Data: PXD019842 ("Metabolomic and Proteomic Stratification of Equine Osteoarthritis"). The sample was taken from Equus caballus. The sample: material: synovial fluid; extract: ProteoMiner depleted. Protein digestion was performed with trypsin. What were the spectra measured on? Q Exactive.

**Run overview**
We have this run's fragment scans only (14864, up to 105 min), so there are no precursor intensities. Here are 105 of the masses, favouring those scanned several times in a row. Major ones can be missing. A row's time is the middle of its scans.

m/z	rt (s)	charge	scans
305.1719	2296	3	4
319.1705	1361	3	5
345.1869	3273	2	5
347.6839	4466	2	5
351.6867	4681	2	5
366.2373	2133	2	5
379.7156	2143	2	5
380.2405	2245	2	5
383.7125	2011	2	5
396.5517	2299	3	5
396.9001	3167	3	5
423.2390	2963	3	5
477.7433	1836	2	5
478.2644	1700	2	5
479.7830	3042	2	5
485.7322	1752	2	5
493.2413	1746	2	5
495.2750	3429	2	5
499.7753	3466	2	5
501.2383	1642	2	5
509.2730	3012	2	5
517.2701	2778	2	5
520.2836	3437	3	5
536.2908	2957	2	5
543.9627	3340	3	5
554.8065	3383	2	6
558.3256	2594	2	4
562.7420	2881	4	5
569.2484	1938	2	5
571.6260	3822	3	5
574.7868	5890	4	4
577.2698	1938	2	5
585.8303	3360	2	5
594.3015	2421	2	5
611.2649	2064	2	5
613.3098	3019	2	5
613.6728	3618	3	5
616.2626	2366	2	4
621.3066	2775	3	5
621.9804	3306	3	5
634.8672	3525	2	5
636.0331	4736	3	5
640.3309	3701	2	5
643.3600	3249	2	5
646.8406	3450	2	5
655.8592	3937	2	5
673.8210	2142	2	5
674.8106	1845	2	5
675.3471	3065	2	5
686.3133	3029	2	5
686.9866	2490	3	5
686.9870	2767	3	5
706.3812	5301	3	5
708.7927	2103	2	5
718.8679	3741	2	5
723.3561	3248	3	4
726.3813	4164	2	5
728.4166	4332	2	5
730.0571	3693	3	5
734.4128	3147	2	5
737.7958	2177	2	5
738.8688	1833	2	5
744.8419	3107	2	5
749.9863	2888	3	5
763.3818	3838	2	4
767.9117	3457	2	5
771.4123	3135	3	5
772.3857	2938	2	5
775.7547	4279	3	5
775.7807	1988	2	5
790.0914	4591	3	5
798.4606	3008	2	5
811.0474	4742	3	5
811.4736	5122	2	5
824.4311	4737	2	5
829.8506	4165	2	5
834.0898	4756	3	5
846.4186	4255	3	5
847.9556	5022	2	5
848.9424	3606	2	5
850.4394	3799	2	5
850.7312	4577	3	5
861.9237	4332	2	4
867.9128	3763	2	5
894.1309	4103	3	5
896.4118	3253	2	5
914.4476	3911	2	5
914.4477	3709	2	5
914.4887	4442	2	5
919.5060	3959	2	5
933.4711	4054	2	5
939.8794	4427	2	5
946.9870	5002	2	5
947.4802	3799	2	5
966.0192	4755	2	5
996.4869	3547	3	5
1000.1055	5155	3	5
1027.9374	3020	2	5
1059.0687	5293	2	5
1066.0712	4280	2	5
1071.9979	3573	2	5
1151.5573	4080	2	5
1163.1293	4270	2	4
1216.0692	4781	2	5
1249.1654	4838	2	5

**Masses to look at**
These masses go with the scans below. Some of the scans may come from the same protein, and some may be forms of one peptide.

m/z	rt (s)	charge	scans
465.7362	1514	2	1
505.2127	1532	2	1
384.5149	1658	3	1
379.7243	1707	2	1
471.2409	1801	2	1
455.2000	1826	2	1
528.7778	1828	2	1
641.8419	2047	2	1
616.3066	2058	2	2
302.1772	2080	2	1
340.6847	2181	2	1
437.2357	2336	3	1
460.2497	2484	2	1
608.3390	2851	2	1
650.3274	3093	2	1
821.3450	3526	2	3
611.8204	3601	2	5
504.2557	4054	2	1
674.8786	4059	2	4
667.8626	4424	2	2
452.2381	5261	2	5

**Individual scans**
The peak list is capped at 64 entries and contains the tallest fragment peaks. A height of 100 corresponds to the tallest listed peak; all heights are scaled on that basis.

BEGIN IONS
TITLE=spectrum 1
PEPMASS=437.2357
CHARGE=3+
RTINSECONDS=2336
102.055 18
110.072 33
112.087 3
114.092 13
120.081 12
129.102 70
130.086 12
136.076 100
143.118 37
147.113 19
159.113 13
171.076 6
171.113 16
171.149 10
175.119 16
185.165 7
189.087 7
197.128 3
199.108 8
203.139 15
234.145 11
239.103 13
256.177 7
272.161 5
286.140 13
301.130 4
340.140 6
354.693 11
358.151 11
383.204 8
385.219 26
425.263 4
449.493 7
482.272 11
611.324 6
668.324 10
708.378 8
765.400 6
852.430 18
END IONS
Assigned peaks: 102.055 (imm E) | 110.072 (imm H) | 112.087 (imm R-NH3) | 143.118 (a2) | 171.113 (b2) | 175.119 (y1) | 272.161 (b3) | 354.693 (y6++) | 383.204 (y7++) | 425.263 (y3) | 611.324 (y5) | 708.378 (y6) | 765.400 (y7) | 852.430 (y8)
Interpretation: AVTSVSGPGEHLR
ID confidence: very high
Alternatives: none
Protein: Thrombospondin-3 (THBS3, A0A5F5PWI9)

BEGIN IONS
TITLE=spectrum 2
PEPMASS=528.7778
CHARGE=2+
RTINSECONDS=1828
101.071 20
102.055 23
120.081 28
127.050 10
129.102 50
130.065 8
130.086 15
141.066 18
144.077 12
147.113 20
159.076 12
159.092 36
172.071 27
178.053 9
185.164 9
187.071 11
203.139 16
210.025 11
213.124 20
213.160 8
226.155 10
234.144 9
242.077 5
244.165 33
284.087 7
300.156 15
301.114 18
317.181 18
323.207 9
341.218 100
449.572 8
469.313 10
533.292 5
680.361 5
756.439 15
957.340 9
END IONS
Assigned peaks: 102.055 (imm E) | 129.102 (y1-H2O) | 130.086 (y1-NH3) | 144.077 (a2) | 147.113 (y1) | 159.076 (internal GE-CO) | 159.092 (imm W) | 172.071 (b2) | 187.071 (internal GE) | 226.155 (y2-H2O) | 244.165 (y2) | 284.087 (b3-NH3) | 301.114 (b3) | 323.207 (y3-H2O) | 341.218 (y3) | 469.313 (y4) | 756.439 (y6)
Interpretation: NGEWTKPPK
ID confidence: very high
Alternatives: none
Protein: Complement factor H (CFH, F7E3H8)

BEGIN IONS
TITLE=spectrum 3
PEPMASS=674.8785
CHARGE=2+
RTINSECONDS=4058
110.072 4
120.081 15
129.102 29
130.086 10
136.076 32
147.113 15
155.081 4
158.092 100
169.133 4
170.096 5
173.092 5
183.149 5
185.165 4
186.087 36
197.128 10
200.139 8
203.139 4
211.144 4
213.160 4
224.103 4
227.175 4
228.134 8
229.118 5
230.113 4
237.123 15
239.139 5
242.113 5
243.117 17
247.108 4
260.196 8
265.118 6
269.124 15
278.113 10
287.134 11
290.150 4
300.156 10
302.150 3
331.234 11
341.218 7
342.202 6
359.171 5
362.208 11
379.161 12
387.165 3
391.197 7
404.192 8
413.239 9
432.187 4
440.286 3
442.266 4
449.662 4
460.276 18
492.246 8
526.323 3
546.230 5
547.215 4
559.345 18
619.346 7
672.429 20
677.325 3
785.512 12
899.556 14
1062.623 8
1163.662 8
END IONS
Assigned peaks: 129.102 (y1-H2O) | 130.086 (y1-NH3) | 136.076 (imm Y) | 147.113 (y1) | 155.081 (internal AT-H2O) | 158.092 (a2) | 173.092 (internal AT) | 185.165 (internal IV-CO) | 186.087 (b2) | 200.139 (internal NI-CO) | 213.160 (internal IV) | 227.175 (internal II) | 228.134 (internal NI) | 229.118 (internal VE) | 237.123 (internal TY-CO) | 247.108 (internal TY-H2O) | 260.196 (y2) | 265.118 (internal TY) | 269.124 (b3-H2O) | 278.113 (internal YN) | 287.134 (b3) | 300.156 (internal VEA) | 331.234 (y3) | 341.218 (internal NII) | 342.202 (internal IVE) | 379.161 (internal TYN) | 391.197 (internal YNI) | 413.239 (internal IVEA) | 432.187 (b4-H2O) | 440.286 (internal NIIV) | 442.266 (y4-H2O) | 460.276 (y4) | 492.246 (internal TYNI) | 546.230 (b5-H2O) | 547.215 (b5-NH3) | 559.345 (y5) | 672.429 (y6) | 677.325 (b6) | 785.512 (y7) | 899.556 (y8) | 1062.623 (y9) | 1163.662 (y10)
Interpretation: [Carbamidomethyl]-GATYNIIVEALK
ID confidence: low
Alternatives: none
Protein: Fibronectin (FN1, Q28377), if the peptide is right

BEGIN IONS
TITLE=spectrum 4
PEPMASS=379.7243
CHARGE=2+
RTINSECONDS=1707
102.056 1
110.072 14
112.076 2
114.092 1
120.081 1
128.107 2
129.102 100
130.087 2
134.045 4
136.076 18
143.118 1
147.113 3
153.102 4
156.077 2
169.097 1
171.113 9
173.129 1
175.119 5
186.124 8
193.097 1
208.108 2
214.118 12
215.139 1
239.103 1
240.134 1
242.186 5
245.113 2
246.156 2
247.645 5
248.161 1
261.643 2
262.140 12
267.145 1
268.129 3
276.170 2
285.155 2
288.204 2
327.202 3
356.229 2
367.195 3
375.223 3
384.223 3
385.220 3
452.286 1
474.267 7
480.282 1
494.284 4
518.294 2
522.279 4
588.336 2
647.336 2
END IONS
Assigned peaks: 129.102 (y1-H2O) | 130.087 (y1-NH3) | 143.118 (a2) | 147.113 (y1) | 153.102 (b2-H2O) | 171.113 (b2) | 242.186 (a3) | 245.113 (y2-NH3) | 262.140 (y2) | 356.229 (a4) | 367.195 (b4-NH3) | 375.223 (y3) | 384.223 (b4) | 480.282 (b5-NH3) | 588.336 (y5)
Interpretation: LGVNLN[Deamidated]K
ID confidence: high
Alternatives: LGLVNDK (very low)
Protein: Failed axon connections homolog, metaxin like GST domain containing (FAXC, A0A9L0R109)

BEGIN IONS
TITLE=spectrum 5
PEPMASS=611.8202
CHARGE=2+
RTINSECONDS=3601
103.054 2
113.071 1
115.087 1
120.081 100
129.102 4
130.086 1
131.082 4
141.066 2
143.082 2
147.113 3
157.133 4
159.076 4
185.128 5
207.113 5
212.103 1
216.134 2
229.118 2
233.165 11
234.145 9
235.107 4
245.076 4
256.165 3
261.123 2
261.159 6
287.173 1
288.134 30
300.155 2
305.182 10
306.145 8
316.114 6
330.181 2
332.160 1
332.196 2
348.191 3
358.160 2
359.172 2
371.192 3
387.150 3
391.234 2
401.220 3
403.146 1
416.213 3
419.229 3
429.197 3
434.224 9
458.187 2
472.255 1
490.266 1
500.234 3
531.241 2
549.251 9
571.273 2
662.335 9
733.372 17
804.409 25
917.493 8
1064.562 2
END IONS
Assigned peaks: 115.087 (internal AA-CO) | 120.081 (imm F) | 129.102 (y1-H2O) | 130.086 (y1-NH3) | 131.082 (a2) | 141.066 (b2-H2O) | 143.082 (internal AA) | 147.113 (y1) | 157.133 (internal LA-CO) | 159.076 (b2) | 185.128 (internal LA) | 207.113 (internal SF-CO) | 216.134 (y2-H2O) | 229.118 (internal ID) | 233.165 (internal FL-CO) | 234.145 (y2) | 235.107 (internal SF) | 245.076 (internal DE) | 256.165 (internal LAA) | 261.159 (internal FL) | 287.173 (y3-H2O) | 288.134 (b3-H2O) | 300.155 (internal AID) | 305.182 (y3) | 306.145 (b3) | 316.114 (internal DEA) | 330.181 (internal SFL-H2O) | 332.196 (internal FLA) | 348.191 (internal SFL) | 358.160 (internal IDE) | 371.192 (internal AAID) | 391.234 (a4) | 401.220 (b4-H2O) | 403.146 (internal DEAS) | 416.213 (y4-H2O) | 419.229 (b4) | 429.197 (internal AIDE) | 434.224 (y4) | 472.255 (b5-H2O) | 490.266 (b5) | 531.241 (y5-H2O) | 549.251 (y5) | 662.335 (y6) | 733.372 (y7) | 804.409 (y8) | 917.493 (y9) | 1064.562 (y10)
Interpretation: ASFLAAIDEASK
ID confidence: very high
Alternatives: none
Protein: Apolipoprotein A-I (APOA1, A0A9L0RR06)

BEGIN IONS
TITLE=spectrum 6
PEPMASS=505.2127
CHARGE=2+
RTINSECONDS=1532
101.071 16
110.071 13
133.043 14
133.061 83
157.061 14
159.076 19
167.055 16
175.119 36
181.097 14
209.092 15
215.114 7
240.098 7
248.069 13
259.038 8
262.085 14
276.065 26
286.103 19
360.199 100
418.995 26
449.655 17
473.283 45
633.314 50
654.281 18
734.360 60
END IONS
Assigned peaks: 133.043 (imm C(cam)) | 175.119 (y1) | 215.114 (y2-NH3) | 248.069 (a2) | 262.085 (internal C[Carbamidomethyl]T) | 276.065 (b2) | 360.199 (y4) | 473.283 (y5) | 633.314 (y6) | 734.360 (y7)
Interpretation: DC[Carbamidomethyl]TC[Carbamidomethyl]IGAGR
ID confidence: very high
Alternatives: none
Protein: Fibronectin (FN1, Q28377)

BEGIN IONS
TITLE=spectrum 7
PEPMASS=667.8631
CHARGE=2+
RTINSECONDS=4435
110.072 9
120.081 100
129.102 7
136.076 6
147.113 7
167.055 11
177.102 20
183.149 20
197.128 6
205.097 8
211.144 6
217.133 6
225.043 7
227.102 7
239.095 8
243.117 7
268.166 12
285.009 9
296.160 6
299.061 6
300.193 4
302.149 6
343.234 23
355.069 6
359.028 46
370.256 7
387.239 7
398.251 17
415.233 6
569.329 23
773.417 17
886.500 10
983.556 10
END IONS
Assigned peaks: 120.081 (imm F) | 129.102 (y1-H2O) | 147.113 (y1) | 177.102 (a2) | 183.149 (internal PL-CO) | 197.128 (internal PV) | 205.097 (b2) | 211.144 (internal PL) | 227.102 (internal PE) | 268.166 (internal PLG) | 302.149 (internal GFP) | 343.234 (y3) | 415.233 (internal FPLG) | 569.329 (y5) | 773.417 (y7) | 886.500 (y8) | 983.556 (y9)
Interpretation: GFFPLGFPEPVK
ID confidence: very high
Alternatives: none
Protein: Ig-like domain-containing protein (H9GZV1)

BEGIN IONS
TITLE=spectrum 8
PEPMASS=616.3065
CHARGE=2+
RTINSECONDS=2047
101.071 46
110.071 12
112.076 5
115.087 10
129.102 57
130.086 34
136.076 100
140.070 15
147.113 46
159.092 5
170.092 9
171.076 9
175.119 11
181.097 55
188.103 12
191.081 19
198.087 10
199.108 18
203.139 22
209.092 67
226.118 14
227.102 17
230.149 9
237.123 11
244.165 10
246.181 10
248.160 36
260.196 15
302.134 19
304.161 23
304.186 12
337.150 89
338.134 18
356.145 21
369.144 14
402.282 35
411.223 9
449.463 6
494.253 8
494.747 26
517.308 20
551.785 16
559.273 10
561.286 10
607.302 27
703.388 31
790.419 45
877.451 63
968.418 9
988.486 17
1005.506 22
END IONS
Assigned peaks: 101.071 (imm Q) | 129.102 (y1-H2O) | 130.086 (y1-NH3) | 147.113 (y1) | 159.092 (imm W) | 199.108 (a2) | 209.092 (b2-H2O) | 226.118 (internal PQ) | 227.102 (b2) | 246.181 (y2) | 337.150 (b3-H2O) | 338.134 (b3-NH3) | 402.282 (y3) | 494.253 (y8-H2O++) | 494.747 (y8-NH3++) | 517.308 (y4) | 551.785 (y9++) | 607.302 (precursor-H2O++) | 703.388 (y5) | 790.419 (y6) | 877.451 (y7) | 968.418 (b8-H2O) | 988.486 (y8-NH3) | 1005.506 (y8)
Interpretation: EPQSSWDRVK
ID confidence: very high
Alternatives: none
Protein: Apolipoprotein A-I (APOA1, A0A9L0RR06)

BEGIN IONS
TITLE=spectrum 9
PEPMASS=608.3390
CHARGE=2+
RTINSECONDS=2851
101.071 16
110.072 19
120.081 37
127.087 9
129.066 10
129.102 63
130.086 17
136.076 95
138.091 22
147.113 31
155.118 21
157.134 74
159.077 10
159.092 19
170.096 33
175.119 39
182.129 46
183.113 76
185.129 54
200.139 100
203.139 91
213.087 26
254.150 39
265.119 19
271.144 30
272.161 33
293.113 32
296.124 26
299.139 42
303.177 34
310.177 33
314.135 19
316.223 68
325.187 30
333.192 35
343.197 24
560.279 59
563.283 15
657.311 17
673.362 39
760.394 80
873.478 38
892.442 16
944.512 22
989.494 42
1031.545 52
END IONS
Assigned peaks: 101.071 (imm Q) | 157.134 (a2) | 175.119 (y1) | 185.129 (b2) | 254.150 (b3-H2O) | 272.161 (b3) | 303.177 (y2) | 325.187 (b4-H2O) | 343.197 (b4) | 560.279 (y5) | 673.362 (y6) | 760.394 (y7) | 873.478 (y8) | 944.512 (y9) | 1031.545 (y10)
Interpretation: ALSALSLGAEQR
ID confidence: very high
Alternatives: none
Protein: Serpin family F member 1 (SERPINF1, A0A9L0TIY3)

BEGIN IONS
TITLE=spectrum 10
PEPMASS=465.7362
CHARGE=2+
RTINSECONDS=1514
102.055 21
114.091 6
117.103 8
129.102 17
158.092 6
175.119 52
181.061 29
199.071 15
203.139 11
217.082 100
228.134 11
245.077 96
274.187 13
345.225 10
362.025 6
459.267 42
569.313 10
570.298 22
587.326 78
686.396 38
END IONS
Assigned peaks: 102.055 (imm E) | 158.092 (y1-NH3) | 175.119 (y1) | 217.082 (a2) | 228.134 (internal VQ) | 245.077 (b2) | 274.187 (y2) | 345.225 (y3) | 459.267 (y4) | 570.298 (y5-NH3) | 587.326 (y5) | 686.396 (y6)
Interpretation: DEVQNAVR
ID confidence: very high
Alternatives: none
Protein: Collagen alpha-3(VI) chain (COL6A3, A0A5F5PTP6)

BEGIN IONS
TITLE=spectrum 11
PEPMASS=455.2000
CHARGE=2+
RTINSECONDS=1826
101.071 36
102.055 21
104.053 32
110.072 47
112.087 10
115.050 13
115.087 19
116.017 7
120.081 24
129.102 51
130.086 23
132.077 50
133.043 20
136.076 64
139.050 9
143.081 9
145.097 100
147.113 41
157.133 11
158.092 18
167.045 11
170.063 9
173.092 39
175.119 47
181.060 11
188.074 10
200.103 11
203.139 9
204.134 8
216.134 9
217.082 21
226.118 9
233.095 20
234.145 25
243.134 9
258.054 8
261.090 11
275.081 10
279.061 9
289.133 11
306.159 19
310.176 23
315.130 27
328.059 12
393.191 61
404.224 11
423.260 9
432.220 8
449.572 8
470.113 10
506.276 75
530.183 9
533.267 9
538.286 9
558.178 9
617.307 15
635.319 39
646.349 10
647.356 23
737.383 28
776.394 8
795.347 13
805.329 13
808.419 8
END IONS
Assigned peaks: 102.055 (imm E) | 104.053 (imm M) | 112.087 (imm R-NH3) | 133.043 (imm C(cam)) | 158.092 (y1-NH3) | 175.119 (y1) | 258.054 (b2-NH3) | 275.081 (b2) | 289.133 (y2-NH3) | 306.159 (y2) | 393.191 (y3) | 506.276 (y4) | 617.307 (y5-H2O) | 635.319 (y5) | 795.347 (y6)
Interpretation: NC[Carbamidomethyl]ELSMR
ID confidence: very high
Alternatives: none
Protein: Coagulation factor X (F10, F6TDH5)

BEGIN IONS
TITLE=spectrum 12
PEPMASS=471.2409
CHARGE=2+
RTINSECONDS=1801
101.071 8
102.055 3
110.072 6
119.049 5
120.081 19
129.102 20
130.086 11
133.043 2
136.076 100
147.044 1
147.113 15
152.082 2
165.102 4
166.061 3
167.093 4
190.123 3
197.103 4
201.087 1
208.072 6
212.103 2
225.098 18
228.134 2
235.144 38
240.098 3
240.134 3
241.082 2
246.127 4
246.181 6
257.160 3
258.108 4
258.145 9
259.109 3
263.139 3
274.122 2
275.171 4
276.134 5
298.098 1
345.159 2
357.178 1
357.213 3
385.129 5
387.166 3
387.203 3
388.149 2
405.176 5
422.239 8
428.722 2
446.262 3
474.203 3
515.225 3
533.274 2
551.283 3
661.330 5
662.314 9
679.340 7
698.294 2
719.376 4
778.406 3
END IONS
Assigned peaks: 101.071 (imm Q) | 102.055 (imm E) | 120.081 (imm F) | 129.102 (y1-H2O) | 130.086 (y1-NH3) | 136.076 (imm Y) | 147.113 (y1) | 228.134 (internal VQ) | 235.144 (a2) | 240.098 (internal QE-H2O) | 257.160 (y2-H2O) | 258.108 (internal QE) | 258.145 (y2-NH3) | 263.139 (b2) | 275.171 (y2) | 276.134 (internal FQ) | 357.178 (internal VQE) | 387.166 (internal QEF-H2O) | 405.176 (internal QEF) | 422.239 (y3) | 533.274 (y4-H2O) | 551.283 (y4) | 661.330 (y5-H2O) | 662.314 (y5-NH3) | 679.340 (y5) | 778.406 (y6)
Interpretation: YVQEFQK
ID confidence: very high
Alternatives: none
Protein: Follistatin-related protein 1 (FSTL1, A0A5F5PUZ2)
Likely also present: SHC[Carbamidomethyl]IAEVK/2 at m/z 472.24, with 225.098 (b2) | 246.181 (y2) | 385.129 (b3) | 446.262 (y4) | 698.294 (b6) | 719.376 (y6)

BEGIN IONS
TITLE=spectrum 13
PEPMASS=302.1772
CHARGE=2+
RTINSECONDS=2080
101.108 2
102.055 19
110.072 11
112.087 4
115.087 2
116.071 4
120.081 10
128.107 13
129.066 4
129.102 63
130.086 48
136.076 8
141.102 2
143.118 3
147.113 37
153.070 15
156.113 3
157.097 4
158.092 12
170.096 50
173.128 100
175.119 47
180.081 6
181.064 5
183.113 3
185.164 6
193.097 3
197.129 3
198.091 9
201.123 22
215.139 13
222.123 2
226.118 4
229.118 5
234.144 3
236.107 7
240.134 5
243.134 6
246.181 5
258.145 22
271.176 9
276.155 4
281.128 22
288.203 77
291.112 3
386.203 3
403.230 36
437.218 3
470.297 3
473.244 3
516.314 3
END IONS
Assigned peaks: 101.108 (imm K) | 129.102 (y1-H2O) | 130.086 (y1-NH3) | 147.113 (y1) | 173.128 (a2) | 183.113 (b2-H2O) | 201.123 (b2) | 240.134 (b3-H2O) | 258.145 (b3) | 271.176 (y3-H2O) | 386.203 (b5) | 403.230 (y5)
Interpretation: LSGGAAK
ID confidence: moderate
Alternatives: none
Protein: Zinc finger protein 438 (ZNF438, F6VB78), if the peptide is right

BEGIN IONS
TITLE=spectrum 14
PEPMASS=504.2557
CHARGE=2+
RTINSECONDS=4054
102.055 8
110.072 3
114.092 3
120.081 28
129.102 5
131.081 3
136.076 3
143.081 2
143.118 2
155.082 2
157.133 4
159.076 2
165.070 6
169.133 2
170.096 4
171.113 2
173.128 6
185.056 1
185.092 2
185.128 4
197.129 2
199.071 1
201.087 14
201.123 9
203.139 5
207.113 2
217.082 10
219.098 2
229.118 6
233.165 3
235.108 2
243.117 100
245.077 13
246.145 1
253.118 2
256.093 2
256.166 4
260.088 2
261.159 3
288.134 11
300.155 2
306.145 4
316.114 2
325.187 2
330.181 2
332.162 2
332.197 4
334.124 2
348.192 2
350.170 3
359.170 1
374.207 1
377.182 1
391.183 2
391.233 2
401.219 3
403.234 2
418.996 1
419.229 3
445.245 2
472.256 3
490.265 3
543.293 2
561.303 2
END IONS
Relative to scan 5, the neutral mass is about 215.13 Da lighter. Recurring here: scan 5's b2, b3, b4 and b5. Shifted by that mass: scan 5's y4 to 219.098 (y2 here), y5 to 334.124 (y3 here).
Assigned peaks: 102.055 (imm E) | 120.081 (imm F) | 131.081 (a2) | 159.076 (b2) | 201.087 (y2-H2O) | 219.098 (y2) | 256.166 (internal LAA) | 288.134 (b3-H2O) | 300.155 (internal AID) | 306.145 (b3) | 316.114 (y3-H2O) | 330.181 (internal SFL-H2O) | 332.197 (internal FLA) | 334.124 (y3) | 348.192 (internal SFL) | 391.233 (a4) | 401.219 (b4-H2O) | 403.234 (internal FLAA) | 419.229 (b4) | 472.256 (b5-H2O) | 490.265 (b5) | 543.293 (b6-H2O) | 561.303 (b6)
Interpretation: ASFLAAIDEA
ID confidence: very high
Alternatives: none
Protein: Apolipoprotein A-I (APOA1, A0A9L0RR06)

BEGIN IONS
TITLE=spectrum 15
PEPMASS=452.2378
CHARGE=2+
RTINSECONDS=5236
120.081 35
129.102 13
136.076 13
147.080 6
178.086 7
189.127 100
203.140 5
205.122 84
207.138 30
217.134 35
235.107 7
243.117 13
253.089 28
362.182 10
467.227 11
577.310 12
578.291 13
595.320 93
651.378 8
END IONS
Assigned peaks: none made
Interpretation: no reliable match

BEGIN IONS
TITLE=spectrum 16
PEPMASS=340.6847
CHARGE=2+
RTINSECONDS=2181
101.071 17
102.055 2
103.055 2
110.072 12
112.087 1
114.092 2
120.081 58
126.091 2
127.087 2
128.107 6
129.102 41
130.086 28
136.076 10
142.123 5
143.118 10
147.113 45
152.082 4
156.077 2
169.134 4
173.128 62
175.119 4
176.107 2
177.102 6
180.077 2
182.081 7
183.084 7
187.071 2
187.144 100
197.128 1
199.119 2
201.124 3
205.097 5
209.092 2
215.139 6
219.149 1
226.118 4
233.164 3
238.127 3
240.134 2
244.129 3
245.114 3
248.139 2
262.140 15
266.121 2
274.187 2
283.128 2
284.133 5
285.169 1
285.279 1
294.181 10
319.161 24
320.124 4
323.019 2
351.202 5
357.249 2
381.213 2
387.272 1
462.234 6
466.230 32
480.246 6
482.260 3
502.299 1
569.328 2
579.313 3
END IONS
Assigned peaks: none made
Interpretation: not identified

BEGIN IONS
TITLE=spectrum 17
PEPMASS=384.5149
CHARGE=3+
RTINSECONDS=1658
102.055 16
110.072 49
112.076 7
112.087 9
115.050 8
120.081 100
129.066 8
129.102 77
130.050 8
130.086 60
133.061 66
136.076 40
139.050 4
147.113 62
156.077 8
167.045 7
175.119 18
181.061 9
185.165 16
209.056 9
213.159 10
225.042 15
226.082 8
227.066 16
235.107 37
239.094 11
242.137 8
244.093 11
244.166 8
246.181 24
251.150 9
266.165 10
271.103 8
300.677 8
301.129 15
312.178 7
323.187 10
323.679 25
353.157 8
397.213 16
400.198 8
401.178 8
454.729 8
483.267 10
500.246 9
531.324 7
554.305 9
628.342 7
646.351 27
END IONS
Assigned peaks: 102.055 (imm E) | 112.087 (imm R-NH3) | 120.081 (imm F) | 129.102 (y1-H2O) | 130.086 (y1-NH3) | 147.113 (y1) | 226.082 (b2-H2O) | 227.066 (b2-NH3) | 244.093 (b2) | 246.181 (y2) | 266.165 (y4++) | 323.679 (y5++) | 397.213 (y6++) | 401.178 (internal N[Deamidated]RE) | 454.729 (y7++) | 500.246 (internal N[Deamidated]REV) | 531.324 (y4) | 628.342 (y5-H2O) | 646.351 (y5)
Interpretation: DQDFN[Deamidated]REVK
ID confidence: very high
Alternatives: none
Protein: Prothrombin (F2, F7BFJ1)

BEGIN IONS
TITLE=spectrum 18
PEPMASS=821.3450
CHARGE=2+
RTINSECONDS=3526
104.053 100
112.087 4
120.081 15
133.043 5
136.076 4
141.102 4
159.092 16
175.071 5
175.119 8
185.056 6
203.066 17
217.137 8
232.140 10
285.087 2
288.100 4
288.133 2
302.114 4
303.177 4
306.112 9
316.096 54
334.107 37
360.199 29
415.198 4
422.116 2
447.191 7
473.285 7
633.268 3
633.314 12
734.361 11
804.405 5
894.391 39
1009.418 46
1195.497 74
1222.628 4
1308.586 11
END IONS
Relative to scan 6, this peptide measures about 632.26 Da heavier. The peaks in common include scan 6's y1, y4, y5, y6 and y7.
Assigned peaks: 104.053 (imm M) | 112.087 (imm R-NH3) | 133.043 (imm C(cam)) | 159.092 (imm W) | 175.071 (a2) | 175.119 (y1) | 185.056 (b2-H2O) | 203.066 (b2) | 232.140 (y2) | 302.114 (internal WD) | 303.177 (y3) | 306.112 (a3) | 316.096 (b3-H2O) | 334.107 (b3) | 360.199 (y4) | 415.198 (internal IWD) | 422.116 (internal C[Carbamidomethyl]TC[Carbamidomethyl]) | 447.191 (b4) | 473.285 (y5) | 633.268 (b5) | 633.314 (y6) | 734.361 (y7) | 894.391 (y8) | 1009.418 (y9) | 1195.497 (y10) | 1308.586 (y11)
Interpretation: DSMIWDC[Carbamidomethyl]TC[Carbamidomethyl]IGAGR
ID confidence: very high
Alternatives: none
Protein: Fibronectin (FN1, Q28377)

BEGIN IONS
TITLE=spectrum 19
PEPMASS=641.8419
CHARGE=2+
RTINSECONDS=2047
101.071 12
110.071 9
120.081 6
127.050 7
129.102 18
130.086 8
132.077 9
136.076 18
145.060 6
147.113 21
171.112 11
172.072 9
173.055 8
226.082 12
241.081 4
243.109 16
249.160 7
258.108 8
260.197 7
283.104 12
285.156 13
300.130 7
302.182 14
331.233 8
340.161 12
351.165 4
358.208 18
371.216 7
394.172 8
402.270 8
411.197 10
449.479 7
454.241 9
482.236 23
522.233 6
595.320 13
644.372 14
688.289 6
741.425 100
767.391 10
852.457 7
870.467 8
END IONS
Assigned peaks: 101.071 (imm Q) | 129.102 (y1-H2O) | 130.086 (y1-NH3) | 147.113 (y1) | 171.112 (b2) | 172.072 (internal GN) | 243.109 (internal NQ) | 258.108 (internal QE) | 260.197 (y2) | 285.156 (b3) | 300.130 (internal GNQ) | 331.233 (y3) | 340.161 (internal PGGQ) | 371.216 (y8++) | 402.270 (y4) | 411.197 (internal PGGQA) | 482.236 (internal PGGQAA) | 644.372 (y7) | 741.425 (y8) | 852.457 (y9-H2O) | 870.467 (y9)
Interpretation: LGNQEPGGQAALK
ID confidence: very high
Alternatives: none
Protein: Serpin family F member 2 (SERPINF2, A0A9L0TER8)

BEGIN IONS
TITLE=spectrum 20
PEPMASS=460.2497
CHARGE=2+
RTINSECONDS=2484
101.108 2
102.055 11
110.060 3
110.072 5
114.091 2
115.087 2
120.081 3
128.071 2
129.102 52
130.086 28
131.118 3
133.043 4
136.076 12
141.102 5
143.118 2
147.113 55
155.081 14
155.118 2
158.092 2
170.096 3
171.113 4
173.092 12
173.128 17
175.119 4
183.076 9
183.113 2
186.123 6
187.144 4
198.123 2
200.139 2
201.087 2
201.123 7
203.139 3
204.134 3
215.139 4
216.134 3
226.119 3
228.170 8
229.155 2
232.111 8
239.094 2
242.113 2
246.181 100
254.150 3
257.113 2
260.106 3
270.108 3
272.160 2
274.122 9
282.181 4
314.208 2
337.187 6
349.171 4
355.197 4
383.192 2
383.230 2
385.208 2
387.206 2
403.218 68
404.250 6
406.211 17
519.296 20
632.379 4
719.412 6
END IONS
Assigned peaks: 101.108 (imm K) | 102.055 (a1) | 129.102 (y1-H2O) | 130.086 (y1-NH3) | 133.043 (imm C(cam)) | 147.113 (y1) | 173.092 (a2) | 173.128 (internal SL-CO) | 183.076 (b2-H2O) | 183.113 (internal SL-H2O) | 201.087 (b2) | 201.123 (internal SL) | 228.170 (y2-H2O) | 229.155 (y2-NH3) | 232.111 (internal C[Carbamidomethyl]V-CO) | 246.181 (y2) | 254.150 (internal ASL-H2O) | 260.106 (internal C[Carbamidomethyl]V) | 270.108 (b3-H2O) | 272.160 (internal ASL) | 274.122 (internal LC[Carbamidomethyl]) | 314.208 (internal SLL) | 383.192 (b4-H2O) | 387.206 (internal LLC[Carbamidomethyl]) | 406.211 (y3) | 519.296 (y4) | 632.379 (y5) | 719.412 (y6)
Interpretation: EASLLC[Carbamidomethyl]VK
ID confidence: very high
Alternatives: none
Protein: Endosialin (CD248, A0A3Q2HA78)

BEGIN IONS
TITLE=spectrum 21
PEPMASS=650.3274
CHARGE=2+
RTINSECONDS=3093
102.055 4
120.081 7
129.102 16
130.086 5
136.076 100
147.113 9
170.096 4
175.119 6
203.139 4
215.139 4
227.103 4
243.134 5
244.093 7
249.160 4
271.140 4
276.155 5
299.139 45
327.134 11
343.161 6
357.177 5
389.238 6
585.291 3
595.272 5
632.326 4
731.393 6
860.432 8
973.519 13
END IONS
Assigned peaks: 102.055 (imm E) | 129.102 (y1-H2O) | 130.086 (y1-NH3) | 136.076 (imm Y) | 147.113 (y1) | 215.139 (internal LE-CO) | 243.134 (internal LE) | 244.093 (internal NE) | 276.155 (y2) | 299.139 (a2) | 327.134 (b2) | 343.161 (internal EVN) | 357.177 (internal NEL) | 389.238 (y3) | 632.326 (y5) | 731.393 (y6) | 860.432 (y7) | 973.519 (y8)
Interpretation: YYLEVNELEK
ID confidence: very high
Alternatives: none
Protein: Lumican (LUM, A0A9L0T021)

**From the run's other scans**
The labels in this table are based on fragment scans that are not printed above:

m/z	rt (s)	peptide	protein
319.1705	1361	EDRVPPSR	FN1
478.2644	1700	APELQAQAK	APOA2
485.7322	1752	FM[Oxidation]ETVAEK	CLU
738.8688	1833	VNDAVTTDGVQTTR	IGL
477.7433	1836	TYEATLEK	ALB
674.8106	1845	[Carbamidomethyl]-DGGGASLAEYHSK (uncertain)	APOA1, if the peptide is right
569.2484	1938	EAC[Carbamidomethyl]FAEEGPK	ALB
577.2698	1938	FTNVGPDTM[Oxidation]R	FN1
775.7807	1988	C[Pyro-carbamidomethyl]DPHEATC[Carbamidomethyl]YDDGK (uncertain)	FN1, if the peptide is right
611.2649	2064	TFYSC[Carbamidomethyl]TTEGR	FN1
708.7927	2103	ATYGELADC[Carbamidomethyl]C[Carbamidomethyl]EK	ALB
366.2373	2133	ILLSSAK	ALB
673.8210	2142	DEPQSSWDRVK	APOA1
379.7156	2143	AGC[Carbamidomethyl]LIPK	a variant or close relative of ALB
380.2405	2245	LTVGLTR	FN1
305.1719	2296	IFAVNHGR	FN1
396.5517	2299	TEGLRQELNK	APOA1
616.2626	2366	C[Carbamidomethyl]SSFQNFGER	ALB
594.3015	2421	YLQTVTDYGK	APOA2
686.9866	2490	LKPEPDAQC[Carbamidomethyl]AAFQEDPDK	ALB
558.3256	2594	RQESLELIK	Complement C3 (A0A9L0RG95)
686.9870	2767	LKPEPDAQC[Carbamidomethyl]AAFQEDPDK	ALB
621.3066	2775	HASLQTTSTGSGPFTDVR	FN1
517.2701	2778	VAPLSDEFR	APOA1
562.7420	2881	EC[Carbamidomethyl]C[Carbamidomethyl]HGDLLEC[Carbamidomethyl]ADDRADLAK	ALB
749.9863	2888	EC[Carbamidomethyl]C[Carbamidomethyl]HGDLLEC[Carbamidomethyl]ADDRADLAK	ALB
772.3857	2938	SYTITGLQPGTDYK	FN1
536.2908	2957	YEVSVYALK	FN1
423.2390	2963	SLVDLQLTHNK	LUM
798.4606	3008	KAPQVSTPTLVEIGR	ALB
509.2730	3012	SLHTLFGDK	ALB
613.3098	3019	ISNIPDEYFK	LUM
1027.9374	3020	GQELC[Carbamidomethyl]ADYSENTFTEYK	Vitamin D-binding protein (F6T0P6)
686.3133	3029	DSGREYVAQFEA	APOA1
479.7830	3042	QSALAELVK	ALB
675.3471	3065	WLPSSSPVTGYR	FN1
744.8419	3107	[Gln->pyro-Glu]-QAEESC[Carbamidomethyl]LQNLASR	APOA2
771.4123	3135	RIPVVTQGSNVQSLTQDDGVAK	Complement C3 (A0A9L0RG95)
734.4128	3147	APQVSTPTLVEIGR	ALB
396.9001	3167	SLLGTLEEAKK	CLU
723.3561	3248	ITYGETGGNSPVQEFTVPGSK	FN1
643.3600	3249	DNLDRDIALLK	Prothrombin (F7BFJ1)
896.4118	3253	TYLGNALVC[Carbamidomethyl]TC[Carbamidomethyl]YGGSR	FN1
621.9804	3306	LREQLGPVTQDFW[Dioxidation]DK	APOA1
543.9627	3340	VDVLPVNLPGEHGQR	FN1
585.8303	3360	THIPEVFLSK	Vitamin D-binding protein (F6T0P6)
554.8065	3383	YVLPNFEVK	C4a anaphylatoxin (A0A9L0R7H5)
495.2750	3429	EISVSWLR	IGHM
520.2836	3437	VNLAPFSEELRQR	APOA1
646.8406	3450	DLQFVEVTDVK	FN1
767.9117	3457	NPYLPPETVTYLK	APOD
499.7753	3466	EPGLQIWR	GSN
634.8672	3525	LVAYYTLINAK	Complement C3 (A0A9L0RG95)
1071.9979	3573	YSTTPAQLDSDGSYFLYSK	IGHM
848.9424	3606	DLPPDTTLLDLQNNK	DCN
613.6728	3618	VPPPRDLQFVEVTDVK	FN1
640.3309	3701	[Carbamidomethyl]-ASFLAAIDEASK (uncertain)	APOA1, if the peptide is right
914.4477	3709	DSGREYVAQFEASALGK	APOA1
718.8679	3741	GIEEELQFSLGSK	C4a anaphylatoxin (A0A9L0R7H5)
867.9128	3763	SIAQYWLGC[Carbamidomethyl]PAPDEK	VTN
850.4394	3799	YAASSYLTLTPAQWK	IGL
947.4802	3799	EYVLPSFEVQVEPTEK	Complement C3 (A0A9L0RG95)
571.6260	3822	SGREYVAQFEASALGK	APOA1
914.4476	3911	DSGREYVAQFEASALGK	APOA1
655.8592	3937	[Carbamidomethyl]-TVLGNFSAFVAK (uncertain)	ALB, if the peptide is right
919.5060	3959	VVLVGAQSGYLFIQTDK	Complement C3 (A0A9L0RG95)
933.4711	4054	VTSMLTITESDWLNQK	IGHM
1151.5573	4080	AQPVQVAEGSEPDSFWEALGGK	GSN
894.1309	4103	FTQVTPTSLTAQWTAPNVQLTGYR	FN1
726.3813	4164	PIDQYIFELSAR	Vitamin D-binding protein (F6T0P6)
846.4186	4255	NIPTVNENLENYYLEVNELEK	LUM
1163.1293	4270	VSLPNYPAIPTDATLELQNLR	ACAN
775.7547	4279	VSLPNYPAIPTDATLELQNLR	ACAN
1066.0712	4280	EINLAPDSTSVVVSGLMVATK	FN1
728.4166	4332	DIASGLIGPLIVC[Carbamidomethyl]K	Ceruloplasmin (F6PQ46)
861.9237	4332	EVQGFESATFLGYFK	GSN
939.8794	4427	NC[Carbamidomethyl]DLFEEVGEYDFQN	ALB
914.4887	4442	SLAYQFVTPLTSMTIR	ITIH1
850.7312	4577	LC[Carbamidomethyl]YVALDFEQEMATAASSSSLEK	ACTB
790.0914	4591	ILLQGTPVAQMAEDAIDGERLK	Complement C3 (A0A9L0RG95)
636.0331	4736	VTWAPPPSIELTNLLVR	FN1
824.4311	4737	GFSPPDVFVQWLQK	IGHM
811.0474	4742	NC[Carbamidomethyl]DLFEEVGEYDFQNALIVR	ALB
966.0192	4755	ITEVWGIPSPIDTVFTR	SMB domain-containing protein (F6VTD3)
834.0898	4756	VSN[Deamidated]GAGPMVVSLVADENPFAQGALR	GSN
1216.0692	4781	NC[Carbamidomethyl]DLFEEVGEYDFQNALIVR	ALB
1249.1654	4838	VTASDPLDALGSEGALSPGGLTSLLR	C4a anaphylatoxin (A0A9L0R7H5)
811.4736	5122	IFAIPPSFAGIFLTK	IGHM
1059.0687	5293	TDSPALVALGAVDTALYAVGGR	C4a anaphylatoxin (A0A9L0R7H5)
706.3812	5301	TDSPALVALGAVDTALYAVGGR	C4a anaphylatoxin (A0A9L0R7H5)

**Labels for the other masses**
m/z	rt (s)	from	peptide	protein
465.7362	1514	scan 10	DEVQNAVR	COL6A3
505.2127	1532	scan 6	DC[Carbamidomethyl]TC[Carbamidomethyl]IGAGR	FN1
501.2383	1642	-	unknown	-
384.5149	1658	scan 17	DQDFN[Deamidated]REVK	Prothrombin (F7BFJ1)
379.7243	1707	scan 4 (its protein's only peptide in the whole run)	LGVNLN[Deamidated]K	FAXC (rests on one peptide)
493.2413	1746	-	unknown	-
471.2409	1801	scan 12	YVQEFQK	FSTL1
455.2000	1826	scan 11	NC[Carbamidomethyl]ELSMR	F10
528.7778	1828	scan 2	NGEWTKPPK	CFH
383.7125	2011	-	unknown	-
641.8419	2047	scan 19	LGNQEPGGQAALK	SERPINF2
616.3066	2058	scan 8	EPQSSWDRVK	APOA1
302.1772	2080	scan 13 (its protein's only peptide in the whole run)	LSGGAAK (uncertain)	ZNF438, if the peptide is right (rests on one peptide)
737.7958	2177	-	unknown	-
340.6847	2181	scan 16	unknown	-
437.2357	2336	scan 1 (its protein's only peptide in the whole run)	AVTSVSGPGEHLR	THBS3 (rests on one peptide)
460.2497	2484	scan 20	EASLLC[Carbamidomethyl]VK	CD248
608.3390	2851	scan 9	ALSALSLGAEQR	SERPINF1
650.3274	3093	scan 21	YYLEVNELEK	LUM
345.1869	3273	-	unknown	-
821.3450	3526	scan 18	DSMIWDC[Carbamidomethyl]TC[Carbamidomethyl]IGAGR	FN1
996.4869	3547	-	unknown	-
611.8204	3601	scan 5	ASFLAAIDEASK	APOA1
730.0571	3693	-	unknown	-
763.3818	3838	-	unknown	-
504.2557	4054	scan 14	ASFLAAIDEA	APOA1
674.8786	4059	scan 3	[Carbamidomethyl]-GATYNIIVEALK (uncertain)	FN1, if the peptide is right
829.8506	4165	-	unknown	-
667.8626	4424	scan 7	GFFPLGFPEPVK	Ig-like domain-containing protein (H9GZV1)
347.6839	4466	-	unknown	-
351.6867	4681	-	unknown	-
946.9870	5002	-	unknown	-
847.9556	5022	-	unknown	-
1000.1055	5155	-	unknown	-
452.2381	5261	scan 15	unknown	-
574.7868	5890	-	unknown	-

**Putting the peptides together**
- Scans 5, 8 and 14: 3 peptides of Apolipoprotein A-I (APOA1, A0A9L0RR06). These scans cover residues 26-35 and 235-246 of its 251 residues.
- Scans 6 and 18: 2 peptides of Fibronectin (FN1, Q28377). These scans cover residues 117-130 of its 2477 residues. Scan 3 may belong here too.